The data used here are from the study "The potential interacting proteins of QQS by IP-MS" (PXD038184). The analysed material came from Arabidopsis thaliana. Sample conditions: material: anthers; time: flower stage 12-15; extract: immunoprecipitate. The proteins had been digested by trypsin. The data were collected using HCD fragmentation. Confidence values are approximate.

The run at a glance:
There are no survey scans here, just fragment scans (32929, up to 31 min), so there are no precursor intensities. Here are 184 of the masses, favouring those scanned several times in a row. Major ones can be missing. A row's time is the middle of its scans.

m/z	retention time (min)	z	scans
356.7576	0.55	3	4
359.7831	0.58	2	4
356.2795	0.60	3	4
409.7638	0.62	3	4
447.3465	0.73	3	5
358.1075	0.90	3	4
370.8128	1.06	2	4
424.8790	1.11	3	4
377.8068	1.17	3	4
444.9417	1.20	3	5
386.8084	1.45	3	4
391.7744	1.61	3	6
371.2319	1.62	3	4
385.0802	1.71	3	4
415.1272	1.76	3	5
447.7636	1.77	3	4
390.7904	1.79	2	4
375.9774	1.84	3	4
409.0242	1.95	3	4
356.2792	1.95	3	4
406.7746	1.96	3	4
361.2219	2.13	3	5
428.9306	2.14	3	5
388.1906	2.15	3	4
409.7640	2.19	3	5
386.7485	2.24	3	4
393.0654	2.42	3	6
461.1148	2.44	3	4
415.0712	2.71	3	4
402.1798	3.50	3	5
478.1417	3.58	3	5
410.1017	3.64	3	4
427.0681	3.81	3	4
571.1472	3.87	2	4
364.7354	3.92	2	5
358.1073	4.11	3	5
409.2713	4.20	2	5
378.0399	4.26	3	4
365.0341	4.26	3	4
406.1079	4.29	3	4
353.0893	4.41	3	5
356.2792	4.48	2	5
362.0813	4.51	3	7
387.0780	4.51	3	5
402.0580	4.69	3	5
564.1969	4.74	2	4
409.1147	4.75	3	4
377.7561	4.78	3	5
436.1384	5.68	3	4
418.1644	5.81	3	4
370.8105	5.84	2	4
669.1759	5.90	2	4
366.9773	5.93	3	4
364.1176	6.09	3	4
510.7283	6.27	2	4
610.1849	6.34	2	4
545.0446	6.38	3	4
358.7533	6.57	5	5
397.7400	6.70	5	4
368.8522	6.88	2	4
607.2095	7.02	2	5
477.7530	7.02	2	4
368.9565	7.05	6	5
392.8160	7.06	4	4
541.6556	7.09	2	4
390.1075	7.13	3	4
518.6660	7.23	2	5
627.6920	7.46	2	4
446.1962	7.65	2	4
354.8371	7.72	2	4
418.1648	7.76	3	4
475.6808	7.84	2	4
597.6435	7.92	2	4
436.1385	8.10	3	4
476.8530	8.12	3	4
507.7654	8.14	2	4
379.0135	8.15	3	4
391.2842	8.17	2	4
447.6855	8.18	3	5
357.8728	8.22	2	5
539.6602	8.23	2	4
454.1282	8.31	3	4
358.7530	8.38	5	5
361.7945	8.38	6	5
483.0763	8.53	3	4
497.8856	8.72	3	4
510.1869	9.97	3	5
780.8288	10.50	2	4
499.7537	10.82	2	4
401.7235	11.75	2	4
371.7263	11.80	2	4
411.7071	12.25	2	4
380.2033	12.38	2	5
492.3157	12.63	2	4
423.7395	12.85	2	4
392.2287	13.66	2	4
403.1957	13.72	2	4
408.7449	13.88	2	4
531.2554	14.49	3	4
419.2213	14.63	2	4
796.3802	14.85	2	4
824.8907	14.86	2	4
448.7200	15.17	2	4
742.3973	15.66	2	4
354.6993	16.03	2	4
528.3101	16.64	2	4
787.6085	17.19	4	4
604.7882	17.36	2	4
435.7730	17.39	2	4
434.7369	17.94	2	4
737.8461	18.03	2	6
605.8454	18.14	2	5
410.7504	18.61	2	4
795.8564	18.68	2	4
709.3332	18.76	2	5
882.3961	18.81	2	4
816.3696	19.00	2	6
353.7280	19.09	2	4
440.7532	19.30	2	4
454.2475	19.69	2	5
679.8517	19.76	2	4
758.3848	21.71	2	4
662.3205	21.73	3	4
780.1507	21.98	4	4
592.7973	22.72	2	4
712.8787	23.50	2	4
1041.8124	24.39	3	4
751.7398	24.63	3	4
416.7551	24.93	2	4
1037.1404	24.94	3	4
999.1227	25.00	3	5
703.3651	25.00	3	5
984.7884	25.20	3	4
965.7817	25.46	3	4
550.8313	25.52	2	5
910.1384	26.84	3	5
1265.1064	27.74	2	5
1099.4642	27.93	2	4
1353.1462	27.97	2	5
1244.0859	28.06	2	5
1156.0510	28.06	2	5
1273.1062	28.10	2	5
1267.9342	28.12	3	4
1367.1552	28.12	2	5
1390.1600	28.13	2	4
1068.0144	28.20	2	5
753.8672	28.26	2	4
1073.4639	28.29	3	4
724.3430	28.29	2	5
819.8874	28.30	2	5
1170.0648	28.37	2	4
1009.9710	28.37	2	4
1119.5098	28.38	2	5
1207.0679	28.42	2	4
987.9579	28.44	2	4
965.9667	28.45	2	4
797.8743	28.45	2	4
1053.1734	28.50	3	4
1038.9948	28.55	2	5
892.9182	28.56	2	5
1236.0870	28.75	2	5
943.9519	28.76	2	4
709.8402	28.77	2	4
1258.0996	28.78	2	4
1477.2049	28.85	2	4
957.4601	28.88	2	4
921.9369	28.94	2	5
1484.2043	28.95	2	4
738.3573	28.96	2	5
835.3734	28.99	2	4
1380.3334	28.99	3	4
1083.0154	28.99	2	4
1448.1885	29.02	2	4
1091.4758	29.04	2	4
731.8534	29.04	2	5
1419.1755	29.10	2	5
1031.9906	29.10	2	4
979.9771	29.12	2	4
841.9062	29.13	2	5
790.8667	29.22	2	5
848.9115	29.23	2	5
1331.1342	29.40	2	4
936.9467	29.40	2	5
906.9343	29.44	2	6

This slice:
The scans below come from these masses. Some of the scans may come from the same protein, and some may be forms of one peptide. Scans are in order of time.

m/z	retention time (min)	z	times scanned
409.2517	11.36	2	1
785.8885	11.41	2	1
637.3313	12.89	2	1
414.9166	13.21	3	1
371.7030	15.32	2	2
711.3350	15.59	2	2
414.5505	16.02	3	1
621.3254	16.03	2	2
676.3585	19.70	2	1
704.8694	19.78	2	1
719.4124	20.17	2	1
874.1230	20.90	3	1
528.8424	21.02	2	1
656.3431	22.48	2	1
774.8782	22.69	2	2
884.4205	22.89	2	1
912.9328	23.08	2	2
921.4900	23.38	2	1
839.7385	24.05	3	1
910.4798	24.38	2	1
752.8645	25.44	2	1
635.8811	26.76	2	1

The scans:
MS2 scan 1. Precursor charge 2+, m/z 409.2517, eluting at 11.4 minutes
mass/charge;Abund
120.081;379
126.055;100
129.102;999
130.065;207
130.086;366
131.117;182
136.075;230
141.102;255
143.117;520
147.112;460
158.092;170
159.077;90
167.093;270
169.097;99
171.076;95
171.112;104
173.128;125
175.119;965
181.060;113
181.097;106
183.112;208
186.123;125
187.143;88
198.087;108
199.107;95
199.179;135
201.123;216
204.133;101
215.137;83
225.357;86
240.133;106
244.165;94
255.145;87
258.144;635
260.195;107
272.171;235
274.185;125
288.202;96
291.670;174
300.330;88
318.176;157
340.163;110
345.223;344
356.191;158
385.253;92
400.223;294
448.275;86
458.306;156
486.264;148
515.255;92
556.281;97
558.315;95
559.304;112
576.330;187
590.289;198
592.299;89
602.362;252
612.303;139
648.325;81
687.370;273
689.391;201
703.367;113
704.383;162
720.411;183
Possible sequences:
- KGVC[+71.0371]VLK | long shot
Source protein: DEAD-box ATP-dependent RNA helicase 12 (RH12, Q9M2E0) (or a close relative), if the peptide is right
Ion assignments: 129.102: y1-H2O, 147.112: y1, 130.086: y1-NH3, 689.391: y6, 186.123: b2, 260.195: y2, 169.097: b2-NH3

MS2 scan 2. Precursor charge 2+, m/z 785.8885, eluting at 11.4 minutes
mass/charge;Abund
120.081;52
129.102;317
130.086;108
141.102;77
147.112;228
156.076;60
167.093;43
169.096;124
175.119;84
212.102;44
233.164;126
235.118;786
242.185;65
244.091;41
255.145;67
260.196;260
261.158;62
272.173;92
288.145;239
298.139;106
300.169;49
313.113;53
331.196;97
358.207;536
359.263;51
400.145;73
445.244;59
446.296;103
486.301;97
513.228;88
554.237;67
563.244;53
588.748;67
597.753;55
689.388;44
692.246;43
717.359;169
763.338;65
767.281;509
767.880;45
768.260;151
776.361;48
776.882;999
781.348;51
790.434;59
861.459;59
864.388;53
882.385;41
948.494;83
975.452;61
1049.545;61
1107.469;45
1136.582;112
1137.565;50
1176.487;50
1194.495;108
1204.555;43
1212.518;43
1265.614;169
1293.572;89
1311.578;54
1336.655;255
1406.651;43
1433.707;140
Possible sequences:
- HPAESTSATNESVLK | near certain
Source protein: Pyruvate kinase (At3g52990, Q94KE3)
Ion assignments: 776.882: precursor-H2O 2+, 235.118: b2, 129.102: y1-H2O, 260.196: y2, 1336.655: y13, 288.145: b3-H2O, 147.112: y1, 1265.614: y12, 717.359: y14 2+, 1433.707: y14, 169.096: internal-PA, 1136.582: y11, 1194.495: b12-H2O, 130.086: y1-NH3, 298.139: internal-PAE, 446.296: y4, 1293.572: b13-H2O, 948.494: y9, 141.102: internal-PA-CO, 554.237: b11-H2O 2+, 763.338: b8-H2O, 242.185: y2-H2O, 1049.545: y10, 790.434: y7, 861.459: y8, 597.753: b12-H2O 2+, 1311.578: b13, 563.244: b11 2+, 864.388: b9-H2O, 781.348: b8, 359.263: y3, 1107.469: b11-H2O, 689.388: y6, 1212.518: b12, 1406.651: b14-H2O, 244.091: internal-NE, 882.385: b9

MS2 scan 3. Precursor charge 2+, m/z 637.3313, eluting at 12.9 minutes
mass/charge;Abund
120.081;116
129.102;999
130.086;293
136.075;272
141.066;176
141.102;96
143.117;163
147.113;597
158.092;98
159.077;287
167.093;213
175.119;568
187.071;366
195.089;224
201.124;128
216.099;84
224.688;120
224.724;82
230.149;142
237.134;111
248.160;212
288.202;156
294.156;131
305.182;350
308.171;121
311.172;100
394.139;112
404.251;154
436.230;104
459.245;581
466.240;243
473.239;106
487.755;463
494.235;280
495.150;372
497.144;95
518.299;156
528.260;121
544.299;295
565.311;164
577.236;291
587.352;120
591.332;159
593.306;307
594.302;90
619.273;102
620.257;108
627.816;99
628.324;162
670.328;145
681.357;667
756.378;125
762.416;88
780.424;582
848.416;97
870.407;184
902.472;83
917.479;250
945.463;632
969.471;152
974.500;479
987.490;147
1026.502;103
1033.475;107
Possible sequences:
- GEIGHVYNVGTK | near certain
Source protein: Trifunctional UDP-glucose 4,6-dehydratase/UDP-4-keto-6-deoxy-D-glucose 3,5-epimerase/UDP-4-keto-L-rhamnose-reductase RHM2 (RHM2, Q9LPG6)
Ion assignments: 129.102: y1-H2O, 681.357: y6, 147.113: y1, 780.424: y7, 459.245: y8 2+, 974.500: y9, 487.755: y9 2+, 187.071: b2, 305.182: y3, 593.306: b6, 544.299: y10 2+, 130.086: y1-NH3, 159.077: a2, 494.235: b5, 136.075: imm(Y), 917.479: y8, 466.240: a5, 195.089: internal-GH, 167.093: internal-GH-CO, 248.160: y2, 870.407: b8, 565.311: a6, 628.324: precursor-H2O 2+, 518.299: y5, 404.251: y4, 969.471: b9, 230.149: y2-H2O, 294.156: internal-GHV, 756.378: b7, 308.171: internal-IGH, 237.134: internal-HV, 1026.502: b10, 762.416: y7-H2O

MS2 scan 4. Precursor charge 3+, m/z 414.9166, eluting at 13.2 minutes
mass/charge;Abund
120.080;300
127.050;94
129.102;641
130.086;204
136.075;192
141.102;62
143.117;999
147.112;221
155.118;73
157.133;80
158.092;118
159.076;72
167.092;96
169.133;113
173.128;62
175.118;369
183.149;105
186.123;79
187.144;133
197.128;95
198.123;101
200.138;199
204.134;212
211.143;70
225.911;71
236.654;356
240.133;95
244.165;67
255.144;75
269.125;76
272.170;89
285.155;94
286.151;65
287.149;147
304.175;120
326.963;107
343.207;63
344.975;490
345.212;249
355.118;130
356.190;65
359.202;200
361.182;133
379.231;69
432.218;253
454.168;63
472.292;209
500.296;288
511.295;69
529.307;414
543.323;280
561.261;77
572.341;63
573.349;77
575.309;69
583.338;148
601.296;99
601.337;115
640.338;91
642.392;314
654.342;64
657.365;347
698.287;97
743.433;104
Possible sequences:
- FRPVTLERPK | near certain
Source protein: Translation initiation factor eIF2B subunit epsilon (At2g34970, O64760)
Ion assignments: 129.102: y1-H2O, 529.307: y4, 642.392: y5, 120.080: imm(F), 500.296: b4, 147.112: y1, 130.086: y1-NH3, 583.338: b5-H2O, 287.149: b2-NH3, 304.175: b2, 601.337: b5, 743.433: y6, 573.349: a5, 511.295: y4-H2O, 244.165: y2

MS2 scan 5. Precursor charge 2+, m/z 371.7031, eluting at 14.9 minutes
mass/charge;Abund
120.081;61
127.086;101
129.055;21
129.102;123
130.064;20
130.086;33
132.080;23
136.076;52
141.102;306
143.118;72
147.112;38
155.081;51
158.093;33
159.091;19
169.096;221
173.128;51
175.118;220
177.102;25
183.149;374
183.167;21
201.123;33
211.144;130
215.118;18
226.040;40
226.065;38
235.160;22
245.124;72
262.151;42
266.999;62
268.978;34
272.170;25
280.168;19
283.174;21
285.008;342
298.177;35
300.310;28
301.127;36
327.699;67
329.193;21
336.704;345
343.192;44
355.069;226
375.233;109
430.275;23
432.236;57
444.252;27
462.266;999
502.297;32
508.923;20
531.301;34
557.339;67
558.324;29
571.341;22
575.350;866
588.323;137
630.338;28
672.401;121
Possible sequences:
- GPGVAWR | very likely
Source protein: Plant UBX domain-containing protein 10 (PUX10, Q9M0N1)
Ion assignments: 175.118: y1, 588.323: y5, 127.086: a2, 432.236: y3, 155.081: b2, 343.192: y6 2+, 531.301: y4, 158.093: y1-NH3, 159.091: imm(W)

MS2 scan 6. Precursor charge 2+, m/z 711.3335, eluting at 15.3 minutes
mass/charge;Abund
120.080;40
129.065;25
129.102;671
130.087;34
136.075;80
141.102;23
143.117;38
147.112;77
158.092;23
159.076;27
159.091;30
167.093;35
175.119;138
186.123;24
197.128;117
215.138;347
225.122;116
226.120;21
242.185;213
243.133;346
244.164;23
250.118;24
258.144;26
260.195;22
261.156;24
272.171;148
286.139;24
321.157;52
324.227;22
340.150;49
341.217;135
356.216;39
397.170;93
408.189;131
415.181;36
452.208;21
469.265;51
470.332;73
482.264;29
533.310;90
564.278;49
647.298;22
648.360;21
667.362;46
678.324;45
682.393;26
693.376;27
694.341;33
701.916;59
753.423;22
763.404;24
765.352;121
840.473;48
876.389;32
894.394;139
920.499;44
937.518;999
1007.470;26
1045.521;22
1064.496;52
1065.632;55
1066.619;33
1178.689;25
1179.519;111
Possible sequences:
- EIDGLESNGVSC[+71.0371]K | likely
Source protein: Adenylosuccinate synthetase, chloroplastic (PURA, Q96529), if the peptide is right
Ion assignments: 129.102: y1-H2O, 215.138: a2, 243.133: b2, 894.394: y8, 408.189: y3, 765.352: y7, 225.122: b2-H2O, 1179.519: y11, 397.170: b4-H2O, 147.112: y1, 1064.496: y10, 321.157: y2, 564.278: y5, 340.150: b3-H2O, 678.324: y6, 415.181: b4, 130.087: y1-NH3, 876.389: y8-H2O, 1007.470: y9, 286.139: internal-IDG

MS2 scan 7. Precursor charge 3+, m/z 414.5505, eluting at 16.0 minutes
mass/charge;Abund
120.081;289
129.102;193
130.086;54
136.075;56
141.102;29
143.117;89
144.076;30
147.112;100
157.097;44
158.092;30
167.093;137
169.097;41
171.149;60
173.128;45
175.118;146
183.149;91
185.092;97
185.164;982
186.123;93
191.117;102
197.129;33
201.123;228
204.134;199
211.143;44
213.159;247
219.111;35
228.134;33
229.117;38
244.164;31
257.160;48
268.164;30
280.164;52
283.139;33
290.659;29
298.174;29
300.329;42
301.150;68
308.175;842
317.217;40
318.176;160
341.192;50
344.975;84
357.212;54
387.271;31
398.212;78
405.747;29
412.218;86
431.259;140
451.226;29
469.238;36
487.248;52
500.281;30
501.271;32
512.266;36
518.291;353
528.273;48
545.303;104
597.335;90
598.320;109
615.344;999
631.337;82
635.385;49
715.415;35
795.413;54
Possible sequences:
- AFDLGGH[+57.0215]QIAR | long shot
Source protein: Small COPII coat GTPase SAR1B (SAR1B, Q01474) (or a close relative), if the peptide is right
Ion assignments: 120.081: imm(F), 175.118: y1, 191.117: a2, 398.212: y7 2+, 795.413: y7, 341.192: y5 2+, 512.266: y9 2+, 219.111: b2, 158.092: y1-NH3

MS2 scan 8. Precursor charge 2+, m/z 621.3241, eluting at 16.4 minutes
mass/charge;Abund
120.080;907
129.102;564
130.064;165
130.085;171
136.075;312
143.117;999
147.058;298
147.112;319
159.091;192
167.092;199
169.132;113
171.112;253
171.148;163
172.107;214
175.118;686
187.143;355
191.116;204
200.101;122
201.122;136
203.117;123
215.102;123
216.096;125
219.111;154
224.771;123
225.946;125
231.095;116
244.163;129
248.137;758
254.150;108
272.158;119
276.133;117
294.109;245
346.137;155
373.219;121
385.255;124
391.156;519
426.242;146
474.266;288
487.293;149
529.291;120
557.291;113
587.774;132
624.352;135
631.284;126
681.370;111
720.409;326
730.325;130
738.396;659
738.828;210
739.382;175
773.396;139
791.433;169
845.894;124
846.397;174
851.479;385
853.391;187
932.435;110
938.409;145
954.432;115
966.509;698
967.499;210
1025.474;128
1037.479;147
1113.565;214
Possible sequences:
- [+57.0215]-AFDLGGHQIAR | very likely
Source protein: Small COPII coat GTPase SAR1B (SAR1B, Q01474) (or a close relative)
Ion assignments: 120.080: imm(F), 248.137: a2, 966.509: y9, 175.118: y1, 738.396: y7, 391.156: b3, 851.479: y8, 1113.565: y10, 487.293: y4, 426.242: y8 2+, 624.352: y5, 276.133: b2, 557.291: y10 2+, 681.370: y6

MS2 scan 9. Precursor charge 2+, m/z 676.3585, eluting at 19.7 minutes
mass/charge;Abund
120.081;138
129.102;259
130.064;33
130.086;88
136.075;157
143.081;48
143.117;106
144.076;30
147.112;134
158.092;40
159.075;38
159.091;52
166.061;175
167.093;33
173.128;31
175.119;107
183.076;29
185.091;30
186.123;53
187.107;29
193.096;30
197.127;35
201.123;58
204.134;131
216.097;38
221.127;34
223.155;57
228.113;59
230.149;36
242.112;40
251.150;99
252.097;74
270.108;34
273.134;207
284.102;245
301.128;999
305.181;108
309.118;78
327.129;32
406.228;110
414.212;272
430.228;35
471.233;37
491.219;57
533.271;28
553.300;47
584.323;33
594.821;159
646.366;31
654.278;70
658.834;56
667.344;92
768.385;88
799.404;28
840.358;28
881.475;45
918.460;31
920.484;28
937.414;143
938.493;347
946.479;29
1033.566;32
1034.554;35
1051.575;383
Possible sequences:
- YHLGLTNFTTGK | very likely
Source protein: Small COPII coat GTPase SAR1B (SAR1B, Q01474)
Ion assignments: 301.128: b2, 1051.575: y10, 938.493: y9, 414.212: b3, 129.102: y1-H2O, 273.134: a2, 594.821: y11 2+, 136.075: imm(Y), 120.081: imm(F), 147.112: y1, 204.134: y2, 406.228: y4, 305.181: y3, 251.150: internal-HL, 667.344: y6, 130.086: y1-NH3, 768.385: y7, 223.155: internal-HL-CO, 186.123: y2-H2O, 553.300: y5, 881.475: y8, 159.075: internal-TG, 216.097: internal-TN, 471.233: b4, 1034.554: y10-NH3, 584.323: b5, 1033.566: y10-H2O, 946.479: b8, 187.107: y2-NH3, 920.484: y9-H2O, 799.404: b7

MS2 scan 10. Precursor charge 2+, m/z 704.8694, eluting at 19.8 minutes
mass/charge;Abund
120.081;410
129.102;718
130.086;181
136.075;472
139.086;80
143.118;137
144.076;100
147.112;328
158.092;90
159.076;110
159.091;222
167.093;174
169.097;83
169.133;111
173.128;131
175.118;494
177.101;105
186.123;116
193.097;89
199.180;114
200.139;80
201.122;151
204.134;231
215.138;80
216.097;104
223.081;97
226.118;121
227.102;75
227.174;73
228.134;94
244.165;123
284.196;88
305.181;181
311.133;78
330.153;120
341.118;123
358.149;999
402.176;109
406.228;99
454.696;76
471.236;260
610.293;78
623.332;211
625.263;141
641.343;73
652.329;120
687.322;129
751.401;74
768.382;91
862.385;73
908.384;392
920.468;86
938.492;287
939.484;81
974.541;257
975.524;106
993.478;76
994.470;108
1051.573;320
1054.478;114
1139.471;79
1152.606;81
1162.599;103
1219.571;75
Possible sequences:
- YH[+57.0215]LGLTNFTTGK | long shot
Source protein: Small COPII coat GTPase SAR1B (SAR1B, Q01474), if the peptide is right
Ion assignments: 358.149: b2, 129.102: y1-H2O, 136.075: imm(Y), 120.081: imm(F), 147.112: y1, 1051.573: y10, 938.492: y9, 471.236: b3, 204.134: y2, 623.332: y11 2+, 130.086: y1-NH3, 305.181: y3, 330.153: a2, 186.123: y2-H2O, 159.076: internal-TG, 216.097: internal-TN, 406.228: y4, 768.382: y7, 284.196: internal-LGL, 920.468: y9-H2O, 215.138: internal-LT, 641.343: b5

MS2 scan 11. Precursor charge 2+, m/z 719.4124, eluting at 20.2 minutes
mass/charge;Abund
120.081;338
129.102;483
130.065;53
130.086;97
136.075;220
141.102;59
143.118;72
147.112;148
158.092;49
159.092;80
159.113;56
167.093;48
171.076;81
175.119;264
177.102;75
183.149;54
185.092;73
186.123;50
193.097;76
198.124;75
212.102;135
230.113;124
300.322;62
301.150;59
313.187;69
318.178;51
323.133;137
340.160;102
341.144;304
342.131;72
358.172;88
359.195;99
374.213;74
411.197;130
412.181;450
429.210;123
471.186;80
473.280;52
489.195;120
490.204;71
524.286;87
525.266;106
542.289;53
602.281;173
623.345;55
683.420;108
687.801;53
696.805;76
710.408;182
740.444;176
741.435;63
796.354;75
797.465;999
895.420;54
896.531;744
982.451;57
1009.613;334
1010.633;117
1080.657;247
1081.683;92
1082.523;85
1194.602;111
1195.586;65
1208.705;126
Possible sequences:
- QTQALVGGPLVQAR | near certain
Source protein: Chloroplastic import inner membrane translocase subunit HP30-2 (HP30-2, Q9FLT9)
Ion assignments: 797.465: y8, 896.531: y9, 412.181: b4-NH3, 1009.613: y10, 341.144: b3-NH3, 175.119: y1, 1080.657: y11, 710.408: precursor-H2O 2+, 740.444: y7, 212.102: b2-H2O, 411.197: b4-H2O, 1208.705: y12, 230.113: b2, 429.210: b4, 683.420: y6, 525.266: b5-NH3, 340.160: b3-H2O, 358.172: b3, 524.286: b5-H2O, 374.213: y3, 313.187: internal-QAL, 301.150: internal-TQA, 623.345: b6-H2O, 542.289: b5, 473.280: y4, 158.092: y1-NH3

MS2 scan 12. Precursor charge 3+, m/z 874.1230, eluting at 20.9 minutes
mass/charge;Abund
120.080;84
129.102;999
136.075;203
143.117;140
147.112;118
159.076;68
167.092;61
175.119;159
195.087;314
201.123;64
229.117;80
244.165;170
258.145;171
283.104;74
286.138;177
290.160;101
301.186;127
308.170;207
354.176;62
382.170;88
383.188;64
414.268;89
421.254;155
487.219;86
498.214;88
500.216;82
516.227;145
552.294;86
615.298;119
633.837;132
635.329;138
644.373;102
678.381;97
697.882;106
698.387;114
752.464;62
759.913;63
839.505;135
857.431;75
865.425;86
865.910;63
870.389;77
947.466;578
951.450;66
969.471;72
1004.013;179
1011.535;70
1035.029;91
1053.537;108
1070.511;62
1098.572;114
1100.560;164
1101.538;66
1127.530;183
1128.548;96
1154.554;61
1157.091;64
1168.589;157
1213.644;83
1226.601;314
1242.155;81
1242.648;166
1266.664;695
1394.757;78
Possible sequences:
- HGLIMGC[+71.0371]SVTGVKPASGDSPLQLGPK | likely
Source protein: 2-methyl-6-phytyl-1,4-hydroquinone methyltransferase, chloroplastic (VTE3, Q9LY74), if the peptide is right
Ion assignments: 129.102: y1-H2O, 1266.664: y13, 195.087: b2, 1226.601: b12, 308.170: b3, 1127.530: b11, 258.145: internal-VTG, 244.165: y2, 1242.648: y25 2+ iso1, 1100.560: y22 2+, 421.254: b4, 839.505: y8, 633.837: y13 2+, 301.186: y3, 147.112: y1, 698.387: y14 2+ iso1, 1098.572: y11, 697.882: y14 2+, 290.160: b3-H2O, 1035.029: y21 2+, 414.268: y4, 552.294: b5, 1213.644: y24 2+, 1242.155: y25 2+, 1394.757: y14, 870.389: b8, 969.471: b9, 1011.535: y10, 159.076: internal-TG, 951.450: b9-H2O, 1157.091: y23 2+, 201.123: internal-VT, 752.464: y7, 1070.511: b10, 167.092: a2

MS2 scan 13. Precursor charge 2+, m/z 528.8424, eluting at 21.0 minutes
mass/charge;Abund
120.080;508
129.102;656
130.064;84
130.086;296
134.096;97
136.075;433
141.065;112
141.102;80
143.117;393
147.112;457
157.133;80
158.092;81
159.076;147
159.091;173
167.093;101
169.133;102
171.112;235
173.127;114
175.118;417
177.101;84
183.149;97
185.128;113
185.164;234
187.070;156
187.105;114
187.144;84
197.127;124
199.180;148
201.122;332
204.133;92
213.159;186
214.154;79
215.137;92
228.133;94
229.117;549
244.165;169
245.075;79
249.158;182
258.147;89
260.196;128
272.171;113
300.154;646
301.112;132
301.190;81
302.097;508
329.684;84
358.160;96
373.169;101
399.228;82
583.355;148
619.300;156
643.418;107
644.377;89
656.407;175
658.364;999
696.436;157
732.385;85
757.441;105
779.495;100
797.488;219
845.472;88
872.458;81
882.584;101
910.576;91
Possible sequences:
- RIEIALTLK | very likely
Source protein: Glutathione S-transferase U7 (GSTU7, Q9ZW24)
Ion assignments: 129.102: y1-H2O, 147.112: y1, 130.086: y1-NH3, 797.488: b7, 696.436: b6, 583.355: b5, 260.196: y2, 910.576: b8, 399.228: b3

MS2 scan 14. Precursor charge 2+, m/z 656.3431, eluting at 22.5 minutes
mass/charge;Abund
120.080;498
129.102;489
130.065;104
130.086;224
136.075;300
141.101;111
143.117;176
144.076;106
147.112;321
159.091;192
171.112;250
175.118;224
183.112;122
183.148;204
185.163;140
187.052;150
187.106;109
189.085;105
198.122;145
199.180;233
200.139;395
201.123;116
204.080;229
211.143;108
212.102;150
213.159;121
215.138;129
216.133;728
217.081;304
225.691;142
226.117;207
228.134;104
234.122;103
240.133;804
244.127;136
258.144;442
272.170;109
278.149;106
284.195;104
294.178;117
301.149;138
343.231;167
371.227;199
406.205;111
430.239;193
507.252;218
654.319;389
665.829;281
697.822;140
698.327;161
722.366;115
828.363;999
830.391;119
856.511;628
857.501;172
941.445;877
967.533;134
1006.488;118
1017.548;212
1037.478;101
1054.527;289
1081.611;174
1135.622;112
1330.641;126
Possible sequences:
- ASVIIC[+71.0371]FTSSGR | very likely
Source protein: Pyruvate kinase (At3g52990, Q94KE3)
Ion assignments: 828.363: y7, 941.445: y8, 240.133: b3-H2O, 120.080: imm(F), 258.144: b3, 654.319: y6, 1054.527: y9, 175.118: y1, 507.252: y5, 371.227: b4, 343.231: a4, 406.205: y4

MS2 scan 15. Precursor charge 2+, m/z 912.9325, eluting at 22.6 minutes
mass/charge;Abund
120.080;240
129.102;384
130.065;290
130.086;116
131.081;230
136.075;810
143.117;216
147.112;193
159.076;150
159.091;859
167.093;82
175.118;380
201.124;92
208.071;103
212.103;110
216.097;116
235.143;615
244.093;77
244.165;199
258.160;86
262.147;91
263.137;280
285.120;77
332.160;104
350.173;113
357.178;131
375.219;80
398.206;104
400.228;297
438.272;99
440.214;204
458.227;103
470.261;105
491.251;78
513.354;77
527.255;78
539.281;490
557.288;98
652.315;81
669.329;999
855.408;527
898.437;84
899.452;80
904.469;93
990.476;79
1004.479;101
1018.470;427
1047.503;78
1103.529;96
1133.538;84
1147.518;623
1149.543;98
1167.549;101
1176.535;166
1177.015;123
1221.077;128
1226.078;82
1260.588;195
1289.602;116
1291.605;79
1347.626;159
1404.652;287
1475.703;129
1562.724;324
Possible sequences:
- YVSAGSIEYWPD[+57.0215]PQR | likely
Source protein: 2-methyl-6-phytyl-1,4-hydroquinone methyltransferase, chloroplastic (VTE3, Q9LY74), if the peptide is right
Ion assignments: 669.329: y5, 159.091: imm(W), 136.075: imm(Y), 1147.518: y8, 235.143: a2, 855.408: y6, 1018.470: y7, 175.118: y1, 1562.724: y13, 400.228: y3, 1404.652: y11, 263.137: b2, 131.081: internal-SA-CO, 1260.588: y9, 1347.626: y10, 159.076: internal-SA, 1475.703: y12, 216.097: internal-SAG, 350.173: b3, 332.160: b3-H2O, 201.124: internal-SI

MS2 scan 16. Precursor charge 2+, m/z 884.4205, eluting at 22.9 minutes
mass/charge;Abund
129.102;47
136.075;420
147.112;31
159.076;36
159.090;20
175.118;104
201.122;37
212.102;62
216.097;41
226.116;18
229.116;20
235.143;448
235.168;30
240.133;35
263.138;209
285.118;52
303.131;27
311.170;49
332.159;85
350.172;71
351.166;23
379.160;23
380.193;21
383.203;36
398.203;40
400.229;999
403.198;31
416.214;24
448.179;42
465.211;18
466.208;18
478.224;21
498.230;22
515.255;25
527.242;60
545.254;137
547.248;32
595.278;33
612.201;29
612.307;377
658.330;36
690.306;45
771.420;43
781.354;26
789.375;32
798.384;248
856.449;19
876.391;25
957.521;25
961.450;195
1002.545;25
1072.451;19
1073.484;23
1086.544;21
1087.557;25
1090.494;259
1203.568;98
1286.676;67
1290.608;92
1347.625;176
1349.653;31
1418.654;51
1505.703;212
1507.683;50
Possible sequences:
- YVSAGSIEYWPDPQR | near certain
Source protein: 2-methyl-6-phytyl-1,4-hydroquinone methyltransferase, chloroplastic (VTE3, Q9LY74)
Ion assignments: 400.229: y3, 235.143: a2, 136.075: imm(Y), 612.307: y5, 1090.494: y8, 798.384: y6, 1505.703: y13, 263.138: b2, 961.450: y7, 1347.625: y11, 175.118: y1, 1203.568: y9, 1290.608: y10, 332.159: b3-H2O, 350.172: b3, 1418.654: y12, 216.097: internal-SAG, 201.122: internal-SI, 383.203: y3-NH3, 159.076: internal-SA, 595.278: y5-NH3, 547.248: b6-H2O, 789.375: b8-H2O, 403.198: b4-H2O, 303.131: internal-SAGS, 781.354: y6-NH3, 515.255: y4, 498.230: y4-NH3, 478.224: b5, 159.090: imm(W), 226.116: internal-PQ

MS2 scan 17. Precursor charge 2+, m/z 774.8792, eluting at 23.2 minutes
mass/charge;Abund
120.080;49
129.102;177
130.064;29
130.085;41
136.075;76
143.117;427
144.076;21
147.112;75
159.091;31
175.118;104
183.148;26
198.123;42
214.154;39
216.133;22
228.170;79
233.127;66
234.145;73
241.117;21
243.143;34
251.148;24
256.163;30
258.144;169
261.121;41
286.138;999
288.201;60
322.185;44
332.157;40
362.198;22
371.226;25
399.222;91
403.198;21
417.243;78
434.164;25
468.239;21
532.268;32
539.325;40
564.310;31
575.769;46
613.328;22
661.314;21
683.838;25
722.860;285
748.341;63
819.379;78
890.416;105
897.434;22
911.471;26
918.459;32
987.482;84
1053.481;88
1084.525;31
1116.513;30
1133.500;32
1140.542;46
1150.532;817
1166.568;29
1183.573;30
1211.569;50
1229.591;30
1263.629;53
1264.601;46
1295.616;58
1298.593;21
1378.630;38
Possible sequences:
- [+57.0215]-IDIPYAASEDELR | likely
- ID[+57.0215]IPYAASEDELR | long shot
The site of the modification is ambiguous.
Source protein: Small COPII coat GTPase SAR1B (SAR1B, Q01474) (or a close relative)
Ion assignments, assuming the first: 286.138: b2, 1150.532: y10, 143.117: a1, 258.144: a2, 890.416: y8, 175.118: y1, 399.222: b3, 1053.481: y9, 819.379: y7, 417.243: y3, 136.075: imm(Y), 233.127: internal-PY-CO, 748.341: y6, 288.201: y2, 575.769: y10 2+, 261.121: internal-PY, 332.157: internal-PYA, 1378.630: y12, 532.268: y4, 1133.500: y10-NH3, 371.226: a3, 403.198: internal-PYAA, 661.314: y5

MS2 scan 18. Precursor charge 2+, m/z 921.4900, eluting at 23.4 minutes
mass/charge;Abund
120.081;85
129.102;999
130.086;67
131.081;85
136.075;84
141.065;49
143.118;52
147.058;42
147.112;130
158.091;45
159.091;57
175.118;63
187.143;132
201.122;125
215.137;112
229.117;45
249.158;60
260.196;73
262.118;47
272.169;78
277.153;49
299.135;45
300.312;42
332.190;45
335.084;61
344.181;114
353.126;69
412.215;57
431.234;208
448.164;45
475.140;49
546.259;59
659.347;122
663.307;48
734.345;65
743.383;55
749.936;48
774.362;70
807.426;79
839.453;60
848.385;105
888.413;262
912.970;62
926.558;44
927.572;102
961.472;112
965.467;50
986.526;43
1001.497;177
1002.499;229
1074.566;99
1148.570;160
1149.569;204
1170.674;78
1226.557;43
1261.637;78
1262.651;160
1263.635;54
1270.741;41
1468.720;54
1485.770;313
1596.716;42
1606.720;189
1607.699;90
Possible sequences: no peptide assigned

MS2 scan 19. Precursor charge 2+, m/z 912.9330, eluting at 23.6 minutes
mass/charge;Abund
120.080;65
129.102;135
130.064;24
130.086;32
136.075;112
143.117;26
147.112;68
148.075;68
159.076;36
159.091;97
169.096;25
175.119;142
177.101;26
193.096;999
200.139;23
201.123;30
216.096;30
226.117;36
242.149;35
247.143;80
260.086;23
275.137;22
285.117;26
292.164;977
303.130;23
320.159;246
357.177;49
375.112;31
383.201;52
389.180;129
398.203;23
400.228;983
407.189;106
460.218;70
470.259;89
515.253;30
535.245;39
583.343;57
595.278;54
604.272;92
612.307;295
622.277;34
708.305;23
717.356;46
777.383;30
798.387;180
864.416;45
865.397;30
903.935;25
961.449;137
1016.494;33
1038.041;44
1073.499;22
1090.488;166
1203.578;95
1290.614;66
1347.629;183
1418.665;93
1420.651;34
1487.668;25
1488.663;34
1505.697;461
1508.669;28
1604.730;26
Relative to scan 16, the neutral mass is about 57.03 Da heavier. Shared peaks include that scan's y6, y7, y8, y9, y10, y11, y12 and y13. Moved by the same mass: scan 16's b2 to 320.159, b3 to 407.189, b5 to 535.245.
Possible sequences:
- [+57.0215]-YVSAGSIEYWPDPQR | toss-up
Source protein: 2-methyl-6-phytyl-1,4-hydroquinone methyltransferase, chloroplastic (VTE3, Q9LY74), if the peptide is right
Ion assignments: 193.096: a1, 400.228: y3, 292.164: a2, 1505.697: y13, 612.307: y5, 320.159: b2, 1347.629: y11, 798.387: y6, 1090.488: y8, 175.119: y1, 961.449: y7, 389.180: b3-H2O, 136.075: imm(Y), 407.189: b3, 159.091: imm(W), 1203.578: y9, 1418.665: y12, 604.272: b6-H2O, 460.218: b4-H2O, 1290.614: y10, 595.278: y5-NH3, 383.201: y3-NH3, 717.356: b7-H2O, 864.416: b8, 535.245: b5, 226.117: internal-PQ, 159.076: internal-SA, 1488.663: y13-NH3, 622.277: b6, 216.096: internal-SAG, 201.123: internal-SI, 515.253: y4, 903.935: precursor-H2O 2+, 1487.668: y13-H2O, 303.130: internal-SAGS

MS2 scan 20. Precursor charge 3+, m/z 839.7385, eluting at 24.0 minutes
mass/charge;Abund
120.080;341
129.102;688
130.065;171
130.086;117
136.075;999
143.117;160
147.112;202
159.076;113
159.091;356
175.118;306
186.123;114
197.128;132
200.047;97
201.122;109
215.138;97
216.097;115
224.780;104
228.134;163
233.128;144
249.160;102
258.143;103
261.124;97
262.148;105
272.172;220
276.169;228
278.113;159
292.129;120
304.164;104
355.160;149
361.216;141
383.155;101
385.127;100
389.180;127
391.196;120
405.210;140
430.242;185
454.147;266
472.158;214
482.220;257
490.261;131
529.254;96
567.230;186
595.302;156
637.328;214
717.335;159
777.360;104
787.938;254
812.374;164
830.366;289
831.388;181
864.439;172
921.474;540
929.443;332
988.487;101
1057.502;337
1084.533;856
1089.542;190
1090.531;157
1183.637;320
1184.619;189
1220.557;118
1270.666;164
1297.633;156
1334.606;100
Possible sequences:
- GVATHGGSYVQYNVYGNLFEVSR | very likely
Source protein: Mitogen-activated protein kinase 4 (MPK4, Q39024)
Ion assignments: 136.075: imm(Y), 1084.533: y9, 129.102: a2, 921.474: y8, 120.080: imm(F), 1057.502: b11, 929.443: b10, 175.118: y1, 830.366: b9, 637.328: y5, 864.439: y7, 812.374: b9-H2O, 228.134: b3, 717.335: b14 2+, 278.113: internal-YN, 1297.633: y11, 361.216: y3, 490.261: y4, 292.129: internal-QY, 391.196: internal-YVQ, 1220.557: b12, 262.148: y2, 1334.606: b13, 529.254: b11 2+

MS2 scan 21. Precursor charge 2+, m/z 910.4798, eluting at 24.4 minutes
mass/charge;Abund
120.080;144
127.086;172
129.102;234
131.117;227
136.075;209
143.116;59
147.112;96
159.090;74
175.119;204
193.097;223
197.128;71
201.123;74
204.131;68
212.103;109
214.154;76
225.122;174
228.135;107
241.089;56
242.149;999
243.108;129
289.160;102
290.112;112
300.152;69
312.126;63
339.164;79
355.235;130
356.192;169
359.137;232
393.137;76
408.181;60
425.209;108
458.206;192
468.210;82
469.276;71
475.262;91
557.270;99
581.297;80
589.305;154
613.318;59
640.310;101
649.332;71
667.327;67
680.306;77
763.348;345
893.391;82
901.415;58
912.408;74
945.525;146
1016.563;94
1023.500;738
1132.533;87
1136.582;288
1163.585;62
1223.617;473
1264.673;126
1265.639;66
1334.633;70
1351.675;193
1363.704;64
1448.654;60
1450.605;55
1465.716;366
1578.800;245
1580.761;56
Possible sequences:
- LQINQSIIFC[+71.0371]NSVNR | very likely
Source protein: DEAD-box ATP-dependent RNA helicase 12 (RH12, Q9M2E0) (or a close relative)
Ion assignments: 242.149: b2, 1023.500: y8, 1223.617: y10, 1465.716: y12, 763.348: y6, 1136.582: y9, 1578.800: y13, 175.119: y1, 1351.675: y11, 225.122: b2-NH3, 356.192: internal-QIN, 589.305: y5, 120.080: imm(F), 355.235: b3, 243.108: internal-NQ, 228.135: internal-IN, 289.160: y2, 475.262: y4, 893.391: y7-NH3, 214.154: a2, 201.123: internal-SI, 469.276: b4

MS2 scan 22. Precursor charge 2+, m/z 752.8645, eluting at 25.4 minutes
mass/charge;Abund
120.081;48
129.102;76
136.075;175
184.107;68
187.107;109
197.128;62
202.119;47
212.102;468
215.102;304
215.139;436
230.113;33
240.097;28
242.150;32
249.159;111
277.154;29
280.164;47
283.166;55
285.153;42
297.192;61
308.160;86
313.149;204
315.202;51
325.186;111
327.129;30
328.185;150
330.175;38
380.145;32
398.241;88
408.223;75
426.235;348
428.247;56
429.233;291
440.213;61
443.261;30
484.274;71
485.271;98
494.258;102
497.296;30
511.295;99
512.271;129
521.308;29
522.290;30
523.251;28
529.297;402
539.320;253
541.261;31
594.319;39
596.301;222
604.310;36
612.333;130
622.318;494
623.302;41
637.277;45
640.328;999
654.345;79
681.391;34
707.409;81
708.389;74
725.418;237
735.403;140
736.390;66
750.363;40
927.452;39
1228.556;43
Possible sequences:
- YITDYVIC[+57.0215]LGC[+57.0215]K | very likely
Source protein: Eukaryotic translation initiation factor 2 subunit beta (EIF2B, Q41969)
Ion assignments: 136.075: imm(Y), 249.159: a2, 129.102: y1-H2O, 637.277: y5, 1228.556: y10, 750.363: y6, 277.154: b2

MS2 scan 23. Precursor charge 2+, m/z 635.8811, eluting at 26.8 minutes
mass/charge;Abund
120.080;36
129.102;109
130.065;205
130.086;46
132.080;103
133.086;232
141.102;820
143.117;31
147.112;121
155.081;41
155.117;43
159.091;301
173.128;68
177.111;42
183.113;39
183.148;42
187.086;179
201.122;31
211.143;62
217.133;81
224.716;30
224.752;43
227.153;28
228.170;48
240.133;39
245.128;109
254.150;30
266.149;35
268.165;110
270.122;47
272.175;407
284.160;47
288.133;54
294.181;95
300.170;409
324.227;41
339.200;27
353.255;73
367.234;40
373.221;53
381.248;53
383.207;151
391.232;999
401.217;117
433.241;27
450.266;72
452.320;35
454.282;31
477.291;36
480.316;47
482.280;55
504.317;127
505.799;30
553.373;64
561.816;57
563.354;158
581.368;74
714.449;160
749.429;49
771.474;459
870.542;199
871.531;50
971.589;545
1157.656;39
Possible sequences:
- IWTVGPLLPFK | near certain
Source protein: Flavonol 7-O-rhamnosyltransferase (UGT89C1, Q9LNE6)
Ion assignments: 391.232: y3, 971.589: y9, 771.474: y7, 300.170: b2, 272.175: a2, 159.091: imm(W), 870.542: y8, 714.449: y6, 383.207: b3-H2O, 504.317: y4, 147.112: y1, 401.217: b3, 268.165: internal-GPL, 245.128: internal-PF, 129.102: y1-H2O, 294.181: y2, 217.133: internal-PF-CO, 173.128: internal-TV-CO, 211.143: internal-PL, 482.280: b4-H2O, 288.133: internal-WT, 373.221: a3, 381.248: internal-GPLL, 749.429: b7-H2O, 270.122: internal-WT-H2O, 130.086: y1-NH3, 183.148: internal-PL-CO, 324.227: internal-PLL, 155.081: internal-GP, 367.234: internal-VGPL, 183.113: internal-TV-H2O, 477.291: y9-H2O 2+, 120.080: imm(F), 201.122: internal-TV, 254.150: internal-VGP

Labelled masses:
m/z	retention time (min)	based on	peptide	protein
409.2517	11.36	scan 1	KGVC[+71.0371]VLK (only a guess)	RH12 (or a close relative), if the peptide is right
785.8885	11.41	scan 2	HPAESTSATNESVLK	Pyruvate kinase (Q94KE3)
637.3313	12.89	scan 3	GEIGHVYNVGTK	RHM2
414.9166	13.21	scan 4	FRPVTLERPK	Translation initiation factor eIF2B subunit epsilon (O64760)
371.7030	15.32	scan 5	GPGVAWR	PUX10
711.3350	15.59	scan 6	EIDGLESNGVSC[+71.0371]K (uncertain)	PURA, if the peptide is right
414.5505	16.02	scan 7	AFDLGGH[+57.0215]QIAR (only a guess)	SAR1B (or a close relative), if the peptide is right
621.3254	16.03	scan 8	[+57.0215]-AFDLGGHQIAR	SAR1B (or a close relative)
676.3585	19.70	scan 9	YHLGLTNFTTGK	SAR1B
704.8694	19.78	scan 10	YH[+57.0215]LGLTNFTTGK (only a guess)	SAR1B, if the peptide is right
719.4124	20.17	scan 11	QTQALVGGPLVQAR	HP30-2
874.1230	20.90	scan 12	HGLIMGC[+71.0371]SVTGVKPASGDSPLQLGPK (uncertain)	VTE3, if the peptide is right
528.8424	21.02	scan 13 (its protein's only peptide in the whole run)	RIEIALTLK	GSTU7 (rests on one peptide)
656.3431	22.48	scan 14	ASVIIC[+71.0371]FTSSGR	Pyruvate kinase (Q94KE3)
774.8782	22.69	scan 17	[+57.0215]-IDIPYAASEDELR (site uncertain)	SAR1B (or a close relative)
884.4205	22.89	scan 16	YVSAGSIEYWPDPQR	VTE3
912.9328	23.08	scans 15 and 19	YVSAGSIEYWPD[+57.0215]PQR (uncertain)	VTE3, if the peptide is right
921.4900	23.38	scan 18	unassigned	-
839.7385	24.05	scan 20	GVATHGGSYVQYNVYGNLFEVSR	MPK4
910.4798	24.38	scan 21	LQINQSIIFC[+71.0371]NSVNR	RH12 (or a close relative)
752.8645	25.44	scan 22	YITDYVIC[+57.0215]LGC[+57.0215]K	EIF2B
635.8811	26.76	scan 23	IWTVGPLLPFK	UGT89C1

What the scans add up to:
- Scans 2 and 14: 2 peptides of Pyruvate kinase (At3g52990, Q94KE3). These scans cover residues 410-421 and 476-490 of its 527 residues.
- Scans 8, 9 and 17: 3 peptides of Small COPII coat GTPase SAR1B (SAR1B, Q01474). These scans cover residues 68-78 and 131-155 of its 193 residues. 2 of the peptides could also come from a close relative. Scans 7 and 10 may belong here too.